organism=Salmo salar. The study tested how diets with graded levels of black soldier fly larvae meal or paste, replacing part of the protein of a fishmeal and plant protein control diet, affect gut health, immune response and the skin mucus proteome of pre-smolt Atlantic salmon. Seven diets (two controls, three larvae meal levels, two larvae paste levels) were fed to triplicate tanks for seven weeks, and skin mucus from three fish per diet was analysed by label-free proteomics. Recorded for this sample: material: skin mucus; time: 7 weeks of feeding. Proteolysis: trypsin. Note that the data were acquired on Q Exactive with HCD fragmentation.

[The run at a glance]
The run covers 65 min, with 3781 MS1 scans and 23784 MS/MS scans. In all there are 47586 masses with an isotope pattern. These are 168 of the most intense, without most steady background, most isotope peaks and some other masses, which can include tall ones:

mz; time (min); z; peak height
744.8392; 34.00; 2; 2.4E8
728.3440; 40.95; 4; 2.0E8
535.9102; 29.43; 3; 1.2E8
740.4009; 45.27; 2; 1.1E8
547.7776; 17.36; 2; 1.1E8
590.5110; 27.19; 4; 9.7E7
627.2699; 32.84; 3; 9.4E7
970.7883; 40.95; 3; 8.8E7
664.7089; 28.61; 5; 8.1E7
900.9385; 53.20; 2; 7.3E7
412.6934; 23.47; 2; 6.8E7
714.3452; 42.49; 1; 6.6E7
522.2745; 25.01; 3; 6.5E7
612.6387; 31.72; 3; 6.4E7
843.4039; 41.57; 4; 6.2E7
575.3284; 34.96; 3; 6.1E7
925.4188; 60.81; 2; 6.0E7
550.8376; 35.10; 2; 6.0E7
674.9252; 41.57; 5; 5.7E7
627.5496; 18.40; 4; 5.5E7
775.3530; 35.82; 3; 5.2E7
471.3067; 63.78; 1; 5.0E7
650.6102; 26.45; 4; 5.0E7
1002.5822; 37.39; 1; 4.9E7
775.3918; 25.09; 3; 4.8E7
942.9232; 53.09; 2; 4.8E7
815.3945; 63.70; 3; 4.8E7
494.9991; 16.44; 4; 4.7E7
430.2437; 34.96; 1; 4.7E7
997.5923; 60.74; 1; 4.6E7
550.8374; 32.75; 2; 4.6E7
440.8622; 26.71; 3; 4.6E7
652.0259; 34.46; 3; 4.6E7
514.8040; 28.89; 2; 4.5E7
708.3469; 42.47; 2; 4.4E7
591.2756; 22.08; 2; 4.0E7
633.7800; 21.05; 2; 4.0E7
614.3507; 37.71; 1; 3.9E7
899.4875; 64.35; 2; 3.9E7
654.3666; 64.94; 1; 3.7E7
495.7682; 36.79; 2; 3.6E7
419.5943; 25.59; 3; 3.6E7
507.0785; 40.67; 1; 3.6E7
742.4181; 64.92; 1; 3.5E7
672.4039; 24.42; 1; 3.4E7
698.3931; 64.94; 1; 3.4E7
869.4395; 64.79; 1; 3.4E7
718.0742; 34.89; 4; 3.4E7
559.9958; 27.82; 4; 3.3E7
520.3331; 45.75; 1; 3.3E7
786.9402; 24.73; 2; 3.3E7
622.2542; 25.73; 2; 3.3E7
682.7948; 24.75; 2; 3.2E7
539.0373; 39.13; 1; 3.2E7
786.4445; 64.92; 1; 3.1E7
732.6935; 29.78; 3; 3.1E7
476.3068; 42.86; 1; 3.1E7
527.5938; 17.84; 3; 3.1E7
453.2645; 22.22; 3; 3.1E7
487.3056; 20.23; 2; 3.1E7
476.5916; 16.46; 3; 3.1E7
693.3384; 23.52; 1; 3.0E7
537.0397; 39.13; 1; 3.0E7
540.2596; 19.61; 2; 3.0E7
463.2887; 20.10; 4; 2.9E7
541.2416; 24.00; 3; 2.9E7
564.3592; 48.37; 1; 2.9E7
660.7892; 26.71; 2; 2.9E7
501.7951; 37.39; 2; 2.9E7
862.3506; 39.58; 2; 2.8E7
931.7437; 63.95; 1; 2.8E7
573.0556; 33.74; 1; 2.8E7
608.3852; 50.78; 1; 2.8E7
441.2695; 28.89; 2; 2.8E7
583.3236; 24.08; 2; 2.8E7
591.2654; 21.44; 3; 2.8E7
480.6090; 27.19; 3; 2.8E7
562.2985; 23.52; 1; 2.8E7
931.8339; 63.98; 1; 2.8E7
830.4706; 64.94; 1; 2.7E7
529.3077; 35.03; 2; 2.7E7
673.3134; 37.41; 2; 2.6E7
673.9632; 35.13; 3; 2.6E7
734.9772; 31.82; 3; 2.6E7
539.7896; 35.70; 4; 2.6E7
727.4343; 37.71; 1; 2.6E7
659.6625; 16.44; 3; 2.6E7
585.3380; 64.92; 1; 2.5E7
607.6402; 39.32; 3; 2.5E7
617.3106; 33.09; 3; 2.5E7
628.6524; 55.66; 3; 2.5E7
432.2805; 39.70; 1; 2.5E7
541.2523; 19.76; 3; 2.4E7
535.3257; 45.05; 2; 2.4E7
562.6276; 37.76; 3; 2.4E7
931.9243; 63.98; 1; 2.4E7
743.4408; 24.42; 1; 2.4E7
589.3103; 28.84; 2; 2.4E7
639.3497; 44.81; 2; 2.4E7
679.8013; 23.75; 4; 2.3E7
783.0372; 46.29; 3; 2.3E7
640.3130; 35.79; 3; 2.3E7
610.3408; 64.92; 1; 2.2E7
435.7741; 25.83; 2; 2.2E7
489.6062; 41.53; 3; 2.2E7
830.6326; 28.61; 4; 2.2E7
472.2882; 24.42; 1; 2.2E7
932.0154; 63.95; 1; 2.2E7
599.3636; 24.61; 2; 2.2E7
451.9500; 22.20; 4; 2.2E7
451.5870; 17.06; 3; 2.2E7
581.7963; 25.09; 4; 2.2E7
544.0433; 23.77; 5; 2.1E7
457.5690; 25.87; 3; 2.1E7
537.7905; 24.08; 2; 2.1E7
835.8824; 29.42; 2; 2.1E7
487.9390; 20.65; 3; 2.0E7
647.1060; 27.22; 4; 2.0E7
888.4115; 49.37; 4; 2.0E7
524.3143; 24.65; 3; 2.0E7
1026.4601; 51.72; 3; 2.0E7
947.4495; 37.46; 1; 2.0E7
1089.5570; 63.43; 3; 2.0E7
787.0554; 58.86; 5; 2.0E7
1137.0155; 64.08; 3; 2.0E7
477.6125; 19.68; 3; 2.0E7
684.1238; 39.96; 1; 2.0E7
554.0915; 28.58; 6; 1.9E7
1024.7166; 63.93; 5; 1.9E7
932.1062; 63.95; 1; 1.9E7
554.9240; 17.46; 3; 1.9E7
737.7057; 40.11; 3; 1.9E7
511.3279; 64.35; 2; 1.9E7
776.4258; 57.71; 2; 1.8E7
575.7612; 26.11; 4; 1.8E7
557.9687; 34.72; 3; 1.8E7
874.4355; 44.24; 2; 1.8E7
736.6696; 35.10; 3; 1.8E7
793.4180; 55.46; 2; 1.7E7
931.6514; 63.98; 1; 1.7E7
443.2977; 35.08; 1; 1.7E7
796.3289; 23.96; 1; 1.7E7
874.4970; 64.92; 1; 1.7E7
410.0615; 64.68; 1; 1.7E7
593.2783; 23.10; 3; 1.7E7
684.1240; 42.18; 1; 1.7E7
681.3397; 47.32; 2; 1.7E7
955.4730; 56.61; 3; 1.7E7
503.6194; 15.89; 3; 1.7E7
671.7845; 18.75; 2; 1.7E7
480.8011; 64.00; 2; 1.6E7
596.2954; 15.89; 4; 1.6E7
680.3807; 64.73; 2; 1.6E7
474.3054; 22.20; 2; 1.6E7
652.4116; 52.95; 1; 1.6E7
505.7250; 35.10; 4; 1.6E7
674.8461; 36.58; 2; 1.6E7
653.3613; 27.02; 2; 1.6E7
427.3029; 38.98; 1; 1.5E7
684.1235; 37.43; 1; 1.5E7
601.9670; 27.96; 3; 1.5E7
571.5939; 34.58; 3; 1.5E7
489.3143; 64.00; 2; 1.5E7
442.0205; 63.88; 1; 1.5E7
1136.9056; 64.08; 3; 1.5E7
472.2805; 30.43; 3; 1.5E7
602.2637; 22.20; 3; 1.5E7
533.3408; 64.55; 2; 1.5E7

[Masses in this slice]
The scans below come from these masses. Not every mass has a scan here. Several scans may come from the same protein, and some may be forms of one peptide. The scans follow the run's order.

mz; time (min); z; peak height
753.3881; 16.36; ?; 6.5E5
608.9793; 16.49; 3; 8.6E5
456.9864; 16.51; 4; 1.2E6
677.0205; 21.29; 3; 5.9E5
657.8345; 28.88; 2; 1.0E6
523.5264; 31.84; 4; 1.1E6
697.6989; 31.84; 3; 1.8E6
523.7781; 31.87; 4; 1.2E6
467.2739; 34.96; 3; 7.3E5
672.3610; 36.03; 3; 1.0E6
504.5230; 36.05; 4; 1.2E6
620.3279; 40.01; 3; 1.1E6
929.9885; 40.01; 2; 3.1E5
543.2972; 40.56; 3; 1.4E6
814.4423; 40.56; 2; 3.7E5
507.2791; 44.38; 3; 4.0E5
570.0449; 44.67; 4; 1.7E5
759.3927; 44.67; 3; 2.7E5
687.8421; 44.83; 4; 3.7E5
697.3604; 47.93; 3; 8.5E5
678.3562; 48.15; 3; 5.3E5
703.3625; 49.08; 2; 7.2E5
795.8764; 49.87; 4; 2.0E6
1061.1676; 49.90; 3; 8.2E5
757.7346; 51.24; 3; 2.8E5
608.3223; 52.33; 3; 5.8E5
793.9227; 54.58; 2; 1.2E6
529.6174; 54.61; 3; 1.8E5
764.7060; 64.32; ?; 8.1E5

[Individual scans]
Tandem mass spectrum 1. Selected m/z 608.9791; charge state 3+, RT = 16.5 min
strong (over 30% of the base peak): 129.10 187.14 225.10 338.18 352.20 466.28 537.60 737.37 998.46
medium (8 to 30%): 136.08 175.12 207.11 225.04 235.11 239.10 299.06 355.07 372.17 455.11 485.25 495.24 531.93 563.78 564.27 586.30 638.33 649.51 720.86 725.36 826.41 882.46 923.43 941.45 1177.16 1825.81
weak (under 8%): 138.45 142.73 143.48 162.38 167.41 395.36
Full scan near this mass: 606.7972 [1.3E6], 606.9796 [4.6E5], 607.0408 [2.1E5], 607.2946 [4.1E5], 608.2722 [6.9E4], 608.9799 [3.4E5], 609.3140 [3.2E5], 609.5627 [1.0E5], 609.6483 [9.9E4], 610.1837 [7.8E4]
Fragment matches: 129.10 y1-H2O+ | 136.08 Y immonium | 187.14 a2+ | 207.11 int. SF-CO | 225.10 int. HS | 235.11 int. SF | 338.18 int. LHS | 352.20 b3+ | 372.17 int. HSF | 466.28 y3+ | 537.60 y14+++ | 563.78 y10++ | 586.30 b5+ | 638.33 y5+ | 725.36 y6+ | 737.37 y13++ | 826.41 y7+ | 923.43 y8-H2O+ | 998.46 y9+
Proposed peptide: TLHSFIKGDTSGDYRK
How sure: 99%
From: Annexin (anxa4, A0A1S3L6C5)

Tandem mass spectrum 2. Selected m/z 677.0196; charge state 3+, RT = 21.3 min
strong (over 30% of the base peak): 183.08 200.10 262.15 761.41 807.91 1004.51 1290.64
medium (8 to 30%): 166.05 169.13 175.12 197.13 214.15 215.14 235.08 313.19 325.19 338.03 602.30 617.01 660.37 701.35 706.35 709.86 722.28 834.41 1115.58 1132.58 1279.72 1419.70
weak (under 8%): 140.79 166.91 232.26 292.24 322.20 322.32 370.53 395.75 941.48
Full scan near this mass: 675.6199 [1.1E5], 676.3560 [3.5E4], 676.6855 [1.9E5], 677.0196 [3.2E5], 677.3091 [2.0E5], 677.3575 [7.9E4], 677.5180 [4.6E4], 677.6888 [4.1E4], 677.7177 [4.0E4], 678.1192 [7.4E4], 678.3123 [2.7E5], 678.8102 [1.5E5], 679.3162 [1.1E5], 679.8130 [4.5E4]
Fragment matches: 169.13 int. PV-CO | 175.12 y1+ | 183.08 b2-NH3+ | 197.13 int. PV | 200.10 b2+ | 215.14 int. LT | 262.15 y2+ | 313.19 b3+ | 325.19 int. PVQ | 602.30 y11++ | 701.35 y13-NH3++ | 706.35 y6+ | 807.91 y15++ | 834.41 y7+ | 1004.51 y9+ | 1132.58 y10+ | 1290.64 y12+
Proposed peptide: AQLTPVQSAQGLQSNKDSR isolated at M+1
How sure: 99%
From: Coronin (coro7, A0ABM3EXN9)

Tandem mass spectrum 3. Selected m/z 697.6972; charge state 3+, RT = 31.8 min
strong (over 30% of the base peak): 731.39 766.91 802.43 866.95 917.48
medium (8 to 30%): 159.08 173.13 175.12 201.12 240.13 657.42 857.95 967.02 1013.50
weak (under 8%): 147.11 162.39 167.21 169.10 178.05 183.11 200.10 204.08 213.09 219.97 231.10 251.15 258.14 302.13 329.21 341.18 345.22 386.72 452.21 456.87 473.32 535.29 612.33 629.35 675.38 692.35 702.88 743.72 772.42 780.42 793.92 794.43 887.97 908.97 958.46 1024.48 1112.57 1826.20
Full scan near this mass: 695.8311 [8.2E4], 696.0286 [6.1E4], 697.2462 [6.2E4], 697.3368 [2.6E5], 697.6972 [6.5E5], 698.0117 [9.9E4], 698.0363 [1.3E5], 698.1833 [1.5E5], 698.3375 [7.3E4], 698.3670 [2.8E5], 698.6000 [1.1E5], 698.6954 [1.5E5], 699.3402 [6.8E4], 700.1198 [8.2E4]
Fragment matches: 159.08 b2+ | 173.13 int. TV-CO | 175.12 y1+ | 183.11 int. TV-H2O | 200.10 int. AAG | 201.12 int. TV | 213.09 int. TE-H2O | 231.10 int. TE | 240.13 b3-H2O+ | 258.14 b3+ | 302.13 int. TEA | 329.21 y5++ | 341.18 b4-H2O+ | 386.72 y6++ | 629.35 y10++ | 657.42 y5+ | 702.88 y11++ | 731.39 y12++ | 766.91 y13++ | 793.92 y14-NH3++ | 802.43 y14++ | 857.95 y15-H2O++ | 866.95 y15++ | 908.97 y16-NH3++ | 917.48 y16++ | 967.02 y17++ | 1013.50 y8-NH3+ | 1112.57 y9-NH3+
Proposed peptide: GTVTEAAGFKVEEDVNRLR
How sure: 99%
From: Annexin (anxa4, A0A1S3L6C5)

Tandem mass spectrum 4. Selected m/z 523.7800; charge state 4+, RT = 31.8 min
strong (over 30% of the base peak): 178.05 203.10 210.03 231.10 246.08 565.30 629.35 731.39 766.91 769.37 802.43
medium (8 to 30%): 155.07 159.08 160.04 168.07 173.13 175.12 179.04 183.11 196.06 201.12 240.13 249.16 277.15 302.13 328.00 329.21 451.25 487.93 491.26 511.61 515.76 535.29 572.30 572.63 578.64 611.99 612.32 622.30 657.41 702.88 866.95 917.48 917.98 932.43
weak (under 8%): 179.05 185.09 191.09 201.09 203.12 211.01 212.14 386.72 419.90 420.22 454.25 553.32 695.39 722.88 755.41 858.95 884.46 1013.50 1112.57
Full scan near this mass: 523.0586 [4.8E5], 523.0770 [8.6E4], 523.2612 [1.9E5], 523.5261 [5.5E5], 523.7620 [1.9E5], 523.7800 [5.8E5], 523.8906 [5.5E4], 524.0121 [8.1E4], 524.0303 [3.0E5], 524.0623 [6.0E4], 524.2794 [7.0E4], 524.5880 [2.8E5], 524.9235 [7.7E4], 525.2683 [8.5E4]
Fragment matches: 159.08 b2+ | 173.13 int. TV-CO | 175.12 y1+ | 183.11 int. TV-H2O | 201.09 int. EA | 201.12 int. TV | 203.10 int. TE-CO | 231.10 int. TE | 240.13 b3-H2O+ | 302.13 int. TEA | 329.21 y5++ | 386.72 y6++ | 419.90 y10+++ | 451.25 y7++ | 487.93 y12+++ | 511.61 y13+++ | 515.76 y8++ | 535.29 y14+++ | 565.30 y9++ | 611.99 y16+++ | 612.32 y16+++ iso1 | 629.35 y10++ | 657.41 y5+ | 702.88 y11++ | 722.88 y12-NH3++ | 731.39 y12++ | 755.41 y6-NH3+ | 766.91 y13++ | 802.43 y14++ | 866.95 y15++ | 884.46 y7-NH3+ | 917.48 y16++ | 917.98 y16++ iso1 | 1013.50 y8-NH3+ | 1112.57 y9-NH3+
Proposed peptide: GTVTEAAGFKVEEDVNRLR isolated at M+1
How sure: 90%
From: Annexin (anxa4, A0A1S3L6C5)

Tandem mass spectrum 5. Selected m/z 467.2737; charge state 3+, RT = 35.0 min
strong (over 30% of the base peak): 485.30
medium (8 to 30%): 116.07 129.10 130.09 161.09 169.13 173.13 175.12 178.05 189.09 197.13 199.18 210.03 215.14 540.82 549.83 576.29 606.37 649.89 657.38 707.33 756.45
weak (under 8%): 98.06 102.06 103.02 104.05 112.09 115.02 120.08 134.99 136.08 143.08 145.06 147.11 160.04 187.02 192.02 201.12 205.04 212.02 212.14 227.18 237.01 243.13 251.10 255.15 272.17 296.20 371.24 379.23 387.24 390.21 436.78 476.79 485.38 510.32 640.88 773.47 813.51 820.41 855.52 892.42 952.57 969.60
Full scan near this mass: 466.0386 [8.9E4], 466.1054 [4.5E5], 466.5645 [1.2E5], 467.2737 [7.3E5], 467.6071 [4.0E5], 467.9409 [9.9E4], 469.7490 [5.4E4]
Fragment matches: 102.06 E immonium | 112.09 R-NH3 immonium | 120.08 F immonium | 161.09 a2+ | 169.13 int. PV-CO | 173.13 int. SI-CO | 175.12 y1+ | 189.09 b2+ | 197.13 int. PV | 201.12 int. SI | 215.14 int. IE-CO | 243.13 int. IE | 255.15 y2-NH3+ | 272.17 y2+ | 296.20 int. PVV | 371.24 y3+ | 387.24 y6++ | 436.78 y7++ | 476.79 y8-NH3++ | 485.30 y8++ | 510.32 y4-NH3+ | 540.82 y9-H2O++ | 549.83 y9++ | 606.37 y10++ | 640.88 y11-H2O++ | 649.89 y11++ | 657.38 y5-NH3+ | 756.45 y6-NH3+ | 773.47 y6+ | 855.52 y7-NH3+ | 952.57 y8-NH3+ | 969.60 y8+
Proposed peptide: TSIEPVVFRVPR
How sure: 99%
From: Coronin (coro7, A0ABM3EXN9)

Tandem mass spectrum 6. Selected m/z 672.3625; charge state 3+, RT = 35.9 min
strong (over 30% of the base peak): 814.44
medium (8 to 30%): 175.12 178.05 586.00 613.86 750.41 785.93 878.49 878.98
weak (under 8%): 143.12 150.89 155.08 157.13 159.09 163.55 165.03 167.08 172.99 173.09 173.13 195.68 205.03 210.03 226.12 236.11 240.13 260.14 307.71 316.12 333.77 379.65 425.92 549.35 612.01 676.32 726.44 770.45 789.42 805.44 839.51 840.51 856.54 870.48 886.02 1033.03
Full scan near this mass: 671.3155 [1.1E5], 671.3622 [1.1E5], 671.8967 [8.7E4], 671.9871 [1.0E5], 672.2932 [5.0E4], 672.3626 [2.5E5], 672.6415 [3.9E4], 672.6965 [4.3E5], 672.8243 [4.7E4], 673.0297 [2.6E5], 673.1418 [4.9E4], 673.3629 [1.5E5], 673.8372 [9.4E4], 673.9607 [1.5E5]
Fragment matches: 175.12 y1+ | 260.14 int. MK | 307.71 y5++ | 316.12 int. DEA | 549.35 y10++ | 586.00 y17+++ | 613.86 y11++ | 726.44 y6-NH3+ | 750.41 y14++ | 785.93 y15++ | 805.44 y16-H2O++ | 814.44 y16++ | 839.51 y7-NH3+ | 856.54 y7+ | 878.49 y17++
Proposed peptide: GAMKGAGTDEAAVIEVLARR
How sure: 90%
From: Annexin (anxa4, A0A1S3L6C5)

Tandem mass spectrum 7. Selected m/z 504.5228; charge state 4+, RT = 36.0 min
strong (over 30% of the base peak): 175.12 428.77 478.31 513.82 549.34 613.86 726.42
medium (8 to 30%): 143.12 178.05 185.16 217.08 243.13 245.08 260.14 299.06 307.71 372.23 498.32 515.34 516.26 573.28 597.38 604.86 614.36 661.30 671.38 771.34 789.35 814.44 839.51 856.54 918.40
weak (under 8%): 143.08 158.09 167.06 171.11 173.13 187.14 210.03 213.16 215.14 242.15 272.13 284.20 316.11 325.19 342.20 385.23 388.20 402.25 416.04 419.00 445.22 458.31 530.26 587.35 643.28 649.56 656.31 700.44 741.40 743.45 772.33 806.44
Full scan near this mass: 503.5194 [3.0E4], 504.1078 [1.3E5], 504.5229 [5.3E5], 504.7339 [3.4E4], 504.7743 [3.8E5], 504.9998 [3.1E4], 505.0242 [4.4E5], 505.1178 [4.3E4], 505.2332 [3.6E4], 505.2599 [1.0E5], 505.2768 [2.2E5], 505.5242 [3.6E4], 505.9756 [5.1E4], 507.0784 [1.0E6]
Same neutral mass as scan 6, in a different charge state and at about the same time. Recurring here: scan 6's y1+, y5++, y7+, y10++, y11++ and y16++.
Fragment matches: 143.08 int. AA | 143.12 int. AV-CO | 158.09 y1-NH3+ | 171.11 int. AV | 175.12 y1+ | 185.16 int. VI-CO | 213.16 int. VI | 215.14 int. IE-CO | 217.08 int. TD | 242.15 int. AAV | 243.13 int. IE | 245.08 int. DE | 260.14 int. MK | 272.13 int. EAA | 284.20 int. AVI | 307.71 y5++ | 316.11 int. DEA | 342.20 int. VIE | 372.23 y6++ | 385.23 y3-NH3+ | 388.20 b4+ | 402.25 y3+ | 428.77 y7++ | 445.22 b5+ | 478.31 y8++ | 498.32 y4-NH3+ | 513.82 y9++ | 515.34 y4+ | 516.26 b6+ | 549.34 y10++ | 573.28 b7+ | 597.38 y5-NH3+ | 604.86 y11-H2O++ | 613.86 y11++ | 656.31 b8-H2O+ | 671.38 y12++ | 726.42 y6-NH3+ | 741.40 y14-H2O++ | 743.45 y6+ | 771.34 b9-H2O+ | 772.33 b9-NH3+ | 789.35 b9+ | 814.44 y16++ | 839.51 y7-NH3+ | 856.54 y7+ | 918.40 b10+
Proposed peptide: GAMKGAGTDEAAVIEVLARR
How sure: 99%
From: Annexin (anxa4, A0A1S3L6C5)

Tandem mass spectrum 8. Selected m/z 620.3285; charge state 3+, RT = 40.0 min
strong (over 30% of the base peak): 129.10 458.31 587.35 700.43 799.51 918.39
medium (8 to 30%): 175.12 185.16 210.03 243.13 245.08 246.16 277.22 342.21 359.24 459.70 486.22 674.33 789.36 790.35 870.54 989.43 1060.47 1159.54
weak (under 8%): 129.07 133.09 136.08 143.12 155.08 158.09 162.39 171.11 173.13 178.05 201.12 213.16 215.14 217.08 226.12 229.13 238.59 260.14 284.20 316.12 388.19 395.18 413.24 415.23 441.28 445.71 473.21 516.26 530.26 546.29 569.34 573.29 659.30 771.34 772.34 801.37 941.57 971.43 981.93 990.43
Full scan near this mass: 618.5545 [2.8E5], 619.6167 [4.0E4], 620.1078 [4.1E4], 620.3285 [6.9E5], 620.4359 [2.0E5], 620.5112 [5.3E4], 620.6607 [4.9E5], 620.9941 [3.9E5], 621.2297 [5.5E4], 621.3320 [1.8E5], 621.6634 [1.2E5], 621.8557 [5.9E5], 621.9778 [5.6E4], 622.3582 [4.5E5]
Relative to scan 7, the neutral mass is about 156.10 Da lighter. Shared peaks include scan 7's b4+, b6+, b7+, b9+, b10+ and y1+. Shifted by that mass: that scan's y3+ to 246.16 (y2+ here), y4+ to 359.24 (y3+ here), y6+ to 587.35 (y5+ here), y7+ to 700.43 (y6+ here).
Fragment matches: 129.07 b2+ | 143.12 int. AV-CO | 158.09 y1-NH3+ | 171.11 int. AV | 175.12 y1+ | 185.16 int. VI-CO | 213.16 int. VI | 215.14 int. IE-CO | 217.08 int. TD | 229.13 y2-NH3+ | 243.13 int. IE | 245.08 int. DE | 246.16 y2+ | 260.14 int. MK | 284.20 int. AVI | 316.12 int. DEA | 342.21 y6-NH3++ | 359.24 y3+ | 388.19 b4+ | 395.18 b9++ | 413.24 int. AVIE | 441.28 y4-NH3+ | 458.31 y4+ | 459.70 b10++ | 486.22 b11-H2O++ | 516.26 b6+ | 569.34 y5-H2O+ | 573.29 b7+ | 587.35 y5+ | 674.33 b8+ | 700.43 y6+ | 771.34 b9-H2O+ | 772.34 b9-NH3+ | 789.36 b9+ | 799.51 y7+ | 870.54 y8+ | 918.39 b10+ | 941.57 y9+ | 971.43 b11-H2O+ | 989.43 b11+ | 1060.47 b12+ | 1159.54 b13+
Proposed peptide: GAMKGAGTDEAAVIEVLAR
How sure: 99%
From: Annexin (anxa4, A0A1S3L6C5)

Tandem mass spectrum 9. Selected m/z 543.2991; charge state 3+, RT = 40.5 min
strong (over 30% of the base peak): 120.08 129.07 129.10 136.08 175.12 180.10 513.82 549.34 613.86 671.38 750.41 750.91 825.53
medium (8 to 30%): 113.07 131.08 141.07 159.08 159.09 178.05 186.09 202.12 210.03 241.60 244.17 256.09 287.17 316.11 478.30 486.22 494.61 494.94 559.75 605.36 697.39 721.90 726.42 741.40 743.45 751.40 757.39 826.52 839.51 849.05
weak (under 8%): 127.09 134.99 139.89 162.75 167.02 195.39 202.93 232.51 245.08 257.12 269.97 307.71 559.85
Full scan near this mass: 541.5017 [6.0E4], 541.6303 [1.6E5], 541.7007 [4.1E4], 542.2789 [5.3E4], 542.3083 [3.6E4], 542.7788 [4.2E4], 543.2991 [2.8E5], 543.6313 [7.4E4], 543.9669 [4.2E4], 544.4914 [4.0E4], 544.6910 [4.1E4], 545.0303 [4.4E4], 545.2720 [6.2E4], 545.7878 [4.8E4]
Relative to scan 7, this peptide measures about 387.19 Da lighter. Shared peaks include scan 7's y1+, y5++, y6+, y8++, y9++, y10++, y11++ and y12++.
Fragment matches: 129.07 b2+ | 131.08 int. GT-CO | 141.07 int. GT-H2O | 159.08 int. GT | 175.12 y1+ | 186.09 b3+ | 245.08 int. DE | 307.71 y5++ | 316.11 int. DEA | 478.30 y8++ | 513.82 y9++ | 549.34 y10++ | 613.86 y11++ | 671.38 y12++ | 721.90 y13++ | 726.42 y6-NH3+ | 743.45 y6+ | 750.41 y14++ | 750.91 y14++ iso1 | 839.51 y7-NH3+
Proposed peptide: GAGTDEAAVIEVLARR
How sure: 99%
From: Annexin (anxa4, A0A1S3L6C5)

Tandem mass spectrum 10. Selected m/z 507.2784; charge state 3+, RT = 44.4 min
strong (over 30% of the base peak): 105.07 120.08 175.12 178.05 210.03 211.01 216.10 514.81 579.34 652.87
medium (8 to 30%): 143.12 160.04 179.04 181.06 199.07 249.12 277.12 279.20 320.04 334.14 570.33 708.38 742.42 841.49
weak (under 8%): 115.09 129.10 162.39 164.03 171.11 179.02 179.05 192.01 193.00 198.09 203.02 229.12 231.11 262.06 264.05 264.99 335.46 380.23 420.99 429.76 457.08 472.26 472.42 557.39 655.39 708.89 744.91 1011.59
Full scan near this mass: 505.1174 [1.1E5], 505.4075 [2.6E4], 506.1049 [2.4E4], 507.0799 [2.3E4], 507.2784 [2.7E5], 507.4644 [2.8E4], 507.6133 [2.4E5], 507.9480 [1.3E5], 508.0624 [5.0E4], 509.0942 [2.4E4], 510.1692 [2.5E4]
Fragment matches: 120.08 F immonium | 143.12 int. GI-CO | 171.11 int. GI | 175.12 y1+ | 198.09 b2-H2O+ | 199.07 b2-NH3+ | 216.10 b2+ | 229.12 int. DL | 249.12 int. FE-CO | 277.12 int. FE | 279.20 y4++ | 334.14 int. FEG | 380.23 y6++ | 429.76 y7++ | 514.81 y9++ | 557.39 y4+ | 570.33 y10-H2O++ | 579.34 y10++ | 652.87 y11++ | 655.39 y5-NH3+ | 708.38 y12-NH3++ | 742.42 y6-NH3+ | 841.49 y7-NH3+ | 1011.59 y9-NH3+
Proposed peptide: SQFEGIVSDLIRR
How sure: 99%
From: Stress-70 protein, mitochondrial (LOC106604950, A0A1S3RTF3)

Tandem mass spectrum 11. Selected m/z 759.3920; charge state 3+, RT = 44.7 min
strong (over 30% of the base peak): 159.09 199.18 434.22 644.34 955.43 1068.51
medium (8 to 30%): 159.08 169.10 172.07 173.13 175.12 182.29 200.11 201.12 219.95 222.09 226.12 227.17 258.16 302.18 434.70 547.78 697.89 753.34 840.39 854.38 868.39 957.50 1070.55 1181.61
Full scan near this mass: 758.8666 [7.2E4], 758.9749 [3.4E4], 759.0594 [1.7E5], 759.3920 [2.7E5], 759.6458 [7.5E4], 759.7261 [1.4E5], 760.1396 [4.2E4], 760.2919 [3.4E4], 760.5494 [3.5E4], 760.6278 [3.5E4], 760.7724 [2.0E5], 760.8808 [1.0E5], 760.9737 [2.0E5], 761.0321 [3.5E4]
Fragment matches: 159.09 W immonium | 175.12 y1+ | 199.18 a2+ | 227.17 b2+ | 434.22 y3+ | 547.78 b9++ | 753.34 y6+ | 854.38 y7+ | 955.43 y8+ | 957.50 b8+ | 1068.51 y9+ | 1181.61 y10+
Proposed peptide: ILWVKDSDHILTTGFDQMR isolated at M+1
How sure: 99%
From: Coronin (coro7, A0ABM3EXN9)

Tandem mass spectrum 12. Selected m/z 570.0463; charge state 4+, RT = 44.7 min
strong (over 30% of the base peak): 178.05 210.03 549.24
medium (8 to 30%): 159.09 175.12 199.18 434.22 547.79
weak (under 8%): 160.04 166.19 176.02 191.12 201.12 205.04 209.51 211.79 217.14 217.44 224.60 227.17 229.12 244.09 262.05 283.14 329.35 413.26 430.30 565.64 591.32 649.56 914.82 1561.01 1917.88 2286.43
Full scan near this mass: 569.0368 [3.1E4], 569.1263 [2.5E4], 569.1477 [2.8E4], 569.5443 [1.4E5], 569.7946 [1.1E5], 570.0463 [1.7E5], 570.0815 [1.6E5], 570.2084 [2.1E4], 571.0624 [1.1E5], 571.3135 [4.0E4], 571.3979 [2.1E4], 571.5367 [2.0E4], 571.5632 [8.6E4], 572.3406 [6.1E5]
Fragment matches: 159.09 W immonium | 175.12 y1+ | 199.18 a2+ | 227.17 b2+ | 413.26 b3+ | 434.22 y3+ | 547.79 b9++ | 549.24 y4+
Proposed peptide: ILWVKDSDHILTTGFDQMR isolated at M+2
How sure: 90%
From: Coronin (coro7, A0ABM3EXN9)

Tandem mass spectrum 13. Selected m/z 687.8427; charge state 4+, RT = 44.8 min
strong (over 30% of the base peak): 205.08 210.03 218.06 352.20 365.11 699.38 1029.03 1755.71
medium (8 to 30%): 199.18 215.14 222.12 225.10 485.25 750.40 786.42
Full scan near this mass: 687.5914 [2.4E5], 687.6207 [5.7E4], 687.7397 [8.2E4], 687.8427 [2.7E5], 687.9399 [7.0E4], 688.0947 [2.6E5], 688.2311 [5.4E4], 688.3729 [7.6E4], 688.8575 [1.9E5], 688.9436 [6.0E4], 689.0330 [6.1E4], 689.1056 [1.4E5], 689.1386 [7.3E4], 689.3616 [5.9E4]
Fragment matches: 205.08 y2+ | 215.14 b2+ | 352.20 b3+ | 365.11 y3+ | 485.25 int. LHSF | 699.38 b6+
Proposed peptide: TLHSFIHGDSSGDYRKILLELC[Carbamidomethyl]GE isolated at M+1
How sure: 60%
Could also be: anything else, probability 40%
From: a variant or close relative of Annexin (anxa4, A0A1S3L6C5), if the peptide is right

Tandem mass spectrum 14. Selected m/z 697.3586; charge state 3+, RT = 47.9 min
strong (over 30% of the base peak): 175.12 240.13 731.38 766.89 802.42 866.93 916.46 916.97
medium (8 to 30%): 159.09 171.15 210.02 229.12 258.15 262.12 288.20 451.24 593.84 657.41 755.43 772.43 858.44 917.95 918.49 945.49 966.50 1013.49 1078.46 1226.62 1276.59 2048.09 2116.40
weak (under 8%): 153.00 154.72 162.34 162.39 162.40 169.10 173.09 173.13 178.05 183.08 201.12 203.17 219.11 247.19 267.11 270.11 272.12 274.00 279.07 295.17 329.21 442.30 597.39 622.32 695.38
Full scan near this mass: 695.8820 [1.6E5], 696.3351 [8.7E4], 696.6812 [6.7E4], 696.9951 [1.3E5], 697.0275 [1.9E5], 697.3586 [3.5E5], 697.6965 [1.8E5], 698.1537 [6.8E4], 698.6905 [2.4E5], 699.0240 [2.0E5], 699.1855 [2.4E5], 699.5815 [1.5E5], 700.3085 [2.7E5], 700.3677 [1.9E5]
Fragment matches: 173.13 int. TV-CO | 175.12 y1+ | 201.12 int. TV | 219.11 int. AF | 229.12 int. VE | 240.13 b3-H2O+ | 258.15 b3+ | 262.12 int. FN | 272.12 int. EAA | 288.20 y2+ | 329.21 y5++ | 451.24 y7++ | 622.32 y10++ | 657.41 y5+ | 731.38 y12++ | 755.43 y6-NH3+ | 766.89 y13++ | 772.43 y6+ | 802.42 y14++ | 858.44 y15-NH3++ | 866.93 y15++ | 916.46 y16++ | 916.97 y16++ iso1 | 1013.49 y8-NH3+ | 1226.62 y10-NH3+
Proposed peptide: GTVVEAAAFNVEEDVNRLR isolated at M+1
How sure: 99%
From: a variant or close relative of Annexin (anxa4, A0A1S3L6C5)

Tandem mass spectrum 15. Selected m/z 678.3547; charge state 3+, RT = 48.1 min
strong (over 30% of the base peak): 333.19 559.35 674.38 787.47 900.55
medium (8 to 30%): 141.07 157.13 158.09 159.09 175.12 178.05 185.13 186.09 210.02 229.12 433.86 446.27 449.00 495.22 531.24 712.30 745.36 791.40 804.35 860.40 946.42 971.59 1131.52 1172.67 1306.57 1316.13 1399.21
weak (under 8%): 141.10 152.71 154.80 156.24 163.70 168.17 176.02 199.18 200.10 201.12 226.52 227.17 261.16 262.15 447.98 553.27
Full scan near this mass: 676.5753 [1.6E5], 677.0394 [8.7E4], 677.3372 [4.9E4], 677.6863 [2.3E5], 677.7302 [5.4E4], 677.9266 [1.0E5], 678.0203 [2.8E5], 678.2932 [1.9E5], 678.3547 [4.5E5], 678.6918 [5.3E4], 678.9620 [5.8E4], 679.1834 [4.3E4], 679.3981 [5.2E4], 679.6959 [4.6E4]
Fragment matches: 157.13 int. AL-CO | 158.09 a2+ | 175.12 y1+ | 185.13 int. AL | 186.09 b2+ | 199.18 int. LI-CO | 201.12 int. ID-CO | 227.17 int. LI | 229.12 int. ID | 262.15 y2+ | 333.19 y3+ | 446.27 y4+ | 495.22 b10++ | 559.35 y5+ | 674.38 y6+ | 787.47 y7+ | 860.40 b9+ | 900.55 y8+ | 971.59 y9+ | 1131.52 b12+
Proposed peptide: NAMKGAGTEEAALIDILASR isolated at M+2
How sure: 99%
From: Annexin (anxa4, A0A1S3L6C5)

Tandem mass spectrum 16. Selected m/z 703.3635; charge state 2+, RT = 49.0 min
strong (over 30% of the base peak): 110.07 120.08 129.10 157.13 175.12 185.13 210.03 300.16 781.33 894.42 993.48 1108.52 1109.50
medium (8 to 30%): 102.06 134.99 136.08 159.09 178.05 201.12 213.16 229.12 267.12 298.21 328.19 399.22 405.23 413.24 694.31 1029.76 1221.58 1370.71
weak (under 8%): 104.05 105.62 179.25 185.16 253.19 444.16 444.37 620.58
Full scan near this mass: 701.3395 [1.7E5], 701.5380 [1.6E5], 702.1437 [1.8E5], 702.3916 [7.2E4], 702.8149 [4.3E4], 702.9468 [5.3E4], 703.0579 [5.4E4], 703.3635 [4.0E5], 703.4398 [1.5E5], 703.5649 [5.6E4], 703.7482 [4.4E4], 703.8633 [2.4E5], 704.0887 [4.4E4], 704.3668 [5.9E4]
Fragment matches: 102.06 E immonium | 104.05 M immonium | 157.13 a2+ | 175.12 y1+ | 185.13 b2+ | 185.16 int. VL-CO | 201.12 int. LS | 213.16 int. VL | 229.12 int. LD | 298.21 b3+ | 300.16 int. ALD | 328.19 int. LDV | 399.22 int. ALDV | 405.23 y3+ | 413.24 b4+ | 694.31 y5+ | 781.33 y6+ | 894.42 y7+ | 993.48 y8+ | 1108.52 y9+ | 1221.58 y10+
Proposed peptide: LALDVLSC[Carbamidomethyl]EVMR
How sure: 99%
From: Coronin (coro7, A0ABM3EXN9)

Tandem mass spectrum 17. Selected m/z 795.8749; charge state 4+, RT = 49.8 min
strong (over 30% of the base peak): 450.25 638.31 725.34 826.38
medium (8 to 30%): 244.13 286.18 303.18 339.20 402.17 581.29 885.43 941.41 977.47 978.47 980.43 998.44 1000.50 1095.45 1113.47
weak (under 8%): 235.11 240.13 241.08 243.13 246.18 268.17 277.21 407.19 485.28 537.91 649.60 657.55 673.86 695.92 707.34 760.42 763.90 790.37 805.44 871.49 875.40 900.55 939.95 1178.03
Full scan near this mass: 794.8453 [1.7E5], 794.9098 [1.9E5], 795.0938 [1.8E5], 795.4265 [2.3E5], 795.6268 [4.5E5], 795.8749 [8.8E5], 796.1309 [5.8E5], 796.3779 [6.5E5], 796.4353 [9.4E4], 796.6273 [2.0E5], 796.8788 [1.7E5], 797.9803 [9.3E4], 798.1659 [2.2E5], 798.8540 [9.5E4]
Fragment matches: 235.11 int. AY | 244.13 int. KD | 268.17 b3-H2O+ | 286.18 b3+ | 303.18 y2+ | 339.20 b4-H2O+ | 407.19 int. KDY | 450.25 y3+ | 581.29 y4+ | 638.31 y5+ | 725.34 y6+ | 826.38 y7+ | 941.41 y8+ | 977.47 b17++ | 980.43 y9-H2O+ | 998.44 y9+ | 1095.45 y10-H2O+ | 1113.47 y10+
Proposed peptide: AITAAYVKDYEKNLEEDIDGDTSGMFQR isolated at M+1
How sure: 85%
Could also be: anything else, probability 15%
From: Annexin (anxa4, A0A1S3L6C5)

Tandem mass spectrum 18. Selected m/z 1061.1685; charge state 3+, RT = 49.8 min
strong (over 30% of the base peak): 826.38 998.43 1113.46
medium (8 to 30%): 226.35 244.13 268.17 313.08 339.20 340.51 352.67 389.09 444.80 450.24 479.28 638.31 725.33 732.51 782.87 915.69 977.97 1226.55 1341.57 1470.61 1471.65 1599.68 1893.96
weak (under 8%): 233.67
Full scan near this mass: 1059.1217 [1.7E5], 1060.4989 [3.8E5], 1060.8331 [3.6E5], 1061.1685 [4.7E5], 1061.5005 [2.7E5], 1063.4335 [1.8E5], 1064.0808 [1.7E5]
Fragment matches: 244.13 int. KD | 268.17 b3-H2O+ | 339.20 b4-H2O+ | 450.24 y3+ | 638.31 y5+ | 725.33 y6+ | 826.38 y7+ | 998.43 y9+ | 1113.46 y10+ | 1226.55 y11+ | 1341.57 y12+ | 1470.61 y13+
Proposed peptide: AITAAYVKDYEKNLEEDIDGDTSGMFQR isolated at M+2
How sure: 85%
Could also be: anything else, probability 15%
From: Annexin (anxa4, A0A1S3L6C5)

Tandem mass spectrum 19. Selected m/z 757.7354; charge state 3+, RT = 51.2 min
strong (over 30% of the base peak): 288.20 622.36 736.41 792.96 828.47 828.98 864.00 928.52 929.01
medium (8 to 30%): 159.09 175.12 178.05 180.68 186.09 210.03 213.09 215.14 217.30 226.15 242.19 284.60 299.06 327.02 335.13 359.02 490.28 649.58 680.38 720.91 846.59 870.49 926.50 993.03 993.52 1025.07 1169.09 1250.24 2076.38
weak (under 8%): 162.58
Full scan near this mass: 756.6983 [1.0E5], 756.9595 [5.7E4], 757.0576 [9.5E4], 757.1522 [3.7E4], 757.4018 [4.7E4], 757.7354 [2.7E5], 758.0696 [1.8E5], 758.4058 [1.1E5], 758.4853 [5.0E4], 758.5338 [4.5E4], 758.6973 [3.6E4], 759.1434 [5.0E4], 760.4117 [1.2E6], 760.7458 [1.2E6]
Fragment matches: 175.12 y1+ | 186.09 b3+ | 288.20 y2+ | 622.36 y11++ | 736.41 y13++ | 792.96 y14++ | 828.47 y15++ | 828.98 y15++ iso1 | 864.00 y16++ | 928.52 y17++ | 993.03 y18++
Proposed peptide: GAGTEEAALIDILASRTNAEIR
How sure: 90%
From: Annexin (anxa4, A0A1S3L6C5)

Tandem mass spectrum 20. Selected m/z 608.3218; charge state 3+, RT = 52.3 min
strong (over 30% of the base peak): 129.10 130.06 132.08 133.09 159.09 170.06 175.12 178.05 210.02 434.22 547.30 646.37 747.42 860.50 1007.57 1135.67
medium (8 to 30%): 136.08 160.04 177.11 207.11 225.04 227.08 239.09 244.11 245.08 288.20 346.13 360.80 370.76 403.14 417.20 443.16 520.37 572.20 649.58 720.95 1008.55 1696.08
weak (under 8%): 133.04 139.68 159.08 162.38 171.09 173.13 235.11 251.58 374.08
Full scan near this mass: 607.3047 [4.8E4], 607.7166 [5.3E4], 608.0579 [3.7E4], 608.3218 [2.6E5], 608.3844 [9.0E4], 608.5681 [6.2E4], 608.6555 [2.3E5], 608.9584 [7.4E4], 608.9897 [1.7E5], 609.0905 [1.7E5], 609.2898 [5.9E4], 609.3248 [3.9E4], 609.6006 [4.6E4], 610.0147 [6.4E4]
Fragment matches: 133.04 C(cam) immonium | 159.09 W immonium | 175.12 y1+ | 244.11 b2+ | 245.08 int. DE | 346.13 int. TDE | 403.14 int. GTDE | 417.20 y3-NH3+ | 434.22 y3+ | 547.30 y4+ | 646.37 y5+ | 747.42 y6+ | 860.50 y7+ | 1007.57 y8+ | 1135.67 y9+
Proposed peptide: WGTDEVKFLTVLC[Carbamidomethyl]VR
How sure: 99%
From: Annexin (anxa4, A0A1S3L6C5)

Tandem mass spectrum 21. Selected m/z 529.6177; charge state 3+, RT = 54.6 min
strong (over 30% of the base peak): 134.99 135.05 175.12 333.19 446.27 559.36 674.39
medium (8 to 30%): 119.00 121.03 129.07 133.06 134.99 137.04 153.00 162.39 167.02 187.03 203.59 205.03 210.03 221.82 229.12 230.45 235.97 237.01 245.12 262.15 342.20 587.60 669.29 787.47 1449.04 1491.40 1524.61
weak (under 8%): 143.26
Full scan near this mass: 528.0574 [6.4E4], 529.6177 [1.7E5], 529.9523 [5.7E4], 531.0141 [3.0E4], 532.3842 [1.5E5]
Fragment matches: 129.07 b2+ | 175.12 y1+ | 229.12 int. ID | 245.12 y2-NH3+ | 262.15 y2+ | 333.19 y3+ | 342.20 int. LID | 446.27 y4+ | 559.36 y5+ | 669.29 b8-H2O+ | 674.39 y6+ | 787.47 y7+
Proposed peptide: GAGTEEAALIDILASR
How sure: 99%
From: Annexin (anxa4, A0A1S3L6C5)

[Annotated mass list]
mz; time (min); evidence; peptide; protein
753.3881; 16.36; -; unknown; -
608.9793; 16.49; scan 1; TLHSFIKGDTSGDYRK; anxa4
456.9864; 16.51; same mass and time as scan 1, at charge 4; TLHSFIKGDTSGDYRK; anxa4
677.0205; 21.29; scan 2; AQLTPVQSAQGLQSNKDSR isolated at M+1; coro7
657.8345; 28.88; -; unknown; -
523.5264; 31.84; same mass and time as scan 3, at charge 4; GTVTEAAGFKVEEDVNRLR; anxa4
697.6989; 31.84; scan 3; GTVTEAAGFKVEEDVNRLR; anxa4
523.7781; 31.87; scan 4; GTVTEAAGFKVEEDVNRLR isolated at M+1; anxa4
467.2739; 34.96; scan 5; TSIEPVVFRVPR; coro7
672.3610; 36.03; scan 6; GAMKGAGTDEAAVIEVLARR; anxa4
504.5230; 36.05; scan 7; GAMKGAGTDEAAVIEVLARR; anxa4
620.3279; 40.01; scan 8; GAMKGAGTDEAAVIEVLAR; anxa4
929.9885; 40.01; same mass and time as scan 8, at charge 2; GAMKGAGTDEAAVIEVLAR; anxa4
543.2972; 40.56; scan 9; GAGTDEAAVIEVLARR; anxa4
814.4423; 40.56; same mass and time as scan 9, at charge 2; GAGTDEAAVIEVLARR; anxa4
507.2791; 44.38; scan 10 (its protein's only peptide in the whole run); SQFEGIVSDLIRR; Stress-70 protein, mitochondrial (A0A1S3RTF3) (rests on one peptide)
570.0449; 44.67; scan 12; ILWVKDSDHILTTGFDQMR isolated at M+2; coro7
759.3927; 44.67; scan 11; ILWVKDSDHILTTGFDQMR isolated at M+1; coro7
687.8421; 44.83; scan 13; TLHSFIHGDSSGDYRKILLELC[Carbamidomethyl]GE isolated at M+1 (uncertain); a variant or close relative of anxa4, if the peptide is right
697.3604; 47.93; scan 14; GTVVEAAAFNVEEDVNRLR isolated at M+1; a variant or close relative of anxa4
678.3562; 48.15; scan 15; NAMKGAGTEEAALIDILASR isolated at M+2; anxa4
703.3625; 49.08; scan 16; LALDVLSC[Carbamidomethyl]EVMR; coro7
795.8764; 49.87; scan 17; AITAAYVKDYEKNLEEDIDGDTSGMFQR isolated at M+1; anxa4
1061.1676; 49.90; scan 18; AITAAYVKDYEKNLEEDIDGDTSGMFQR isolated at M+2; anxa4
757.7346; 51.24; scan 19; GAGTEEAALIDILASRTNAEIR; anxa4
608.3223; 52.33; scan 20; WGTDEVKFLTVLC[Carbamidomethyl]VR; anxa4
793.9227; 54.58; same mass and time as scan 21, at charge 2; GAGTEEAALIDILASR; anxa4
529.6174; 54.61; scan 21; GAGTEEAALIDILASR; anxa4
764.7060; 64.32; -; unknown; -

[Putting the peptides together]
- Scans 1, 3, 4, 6, 7, 8, 9, 14, 15, 17, 18, 19, 20 and 21: 11 peptides of Annexin (anxa4, A0A1S3L6C5) or of its close relatives. Scan 13 may belong here too.
- Scans 2, 5, 11, 12 and 16: 4 peptides of Coronin (coro7, A0ABM3EXN9). These scans cover residues 202-239, 321-332 and 810-821 of its 931 residues.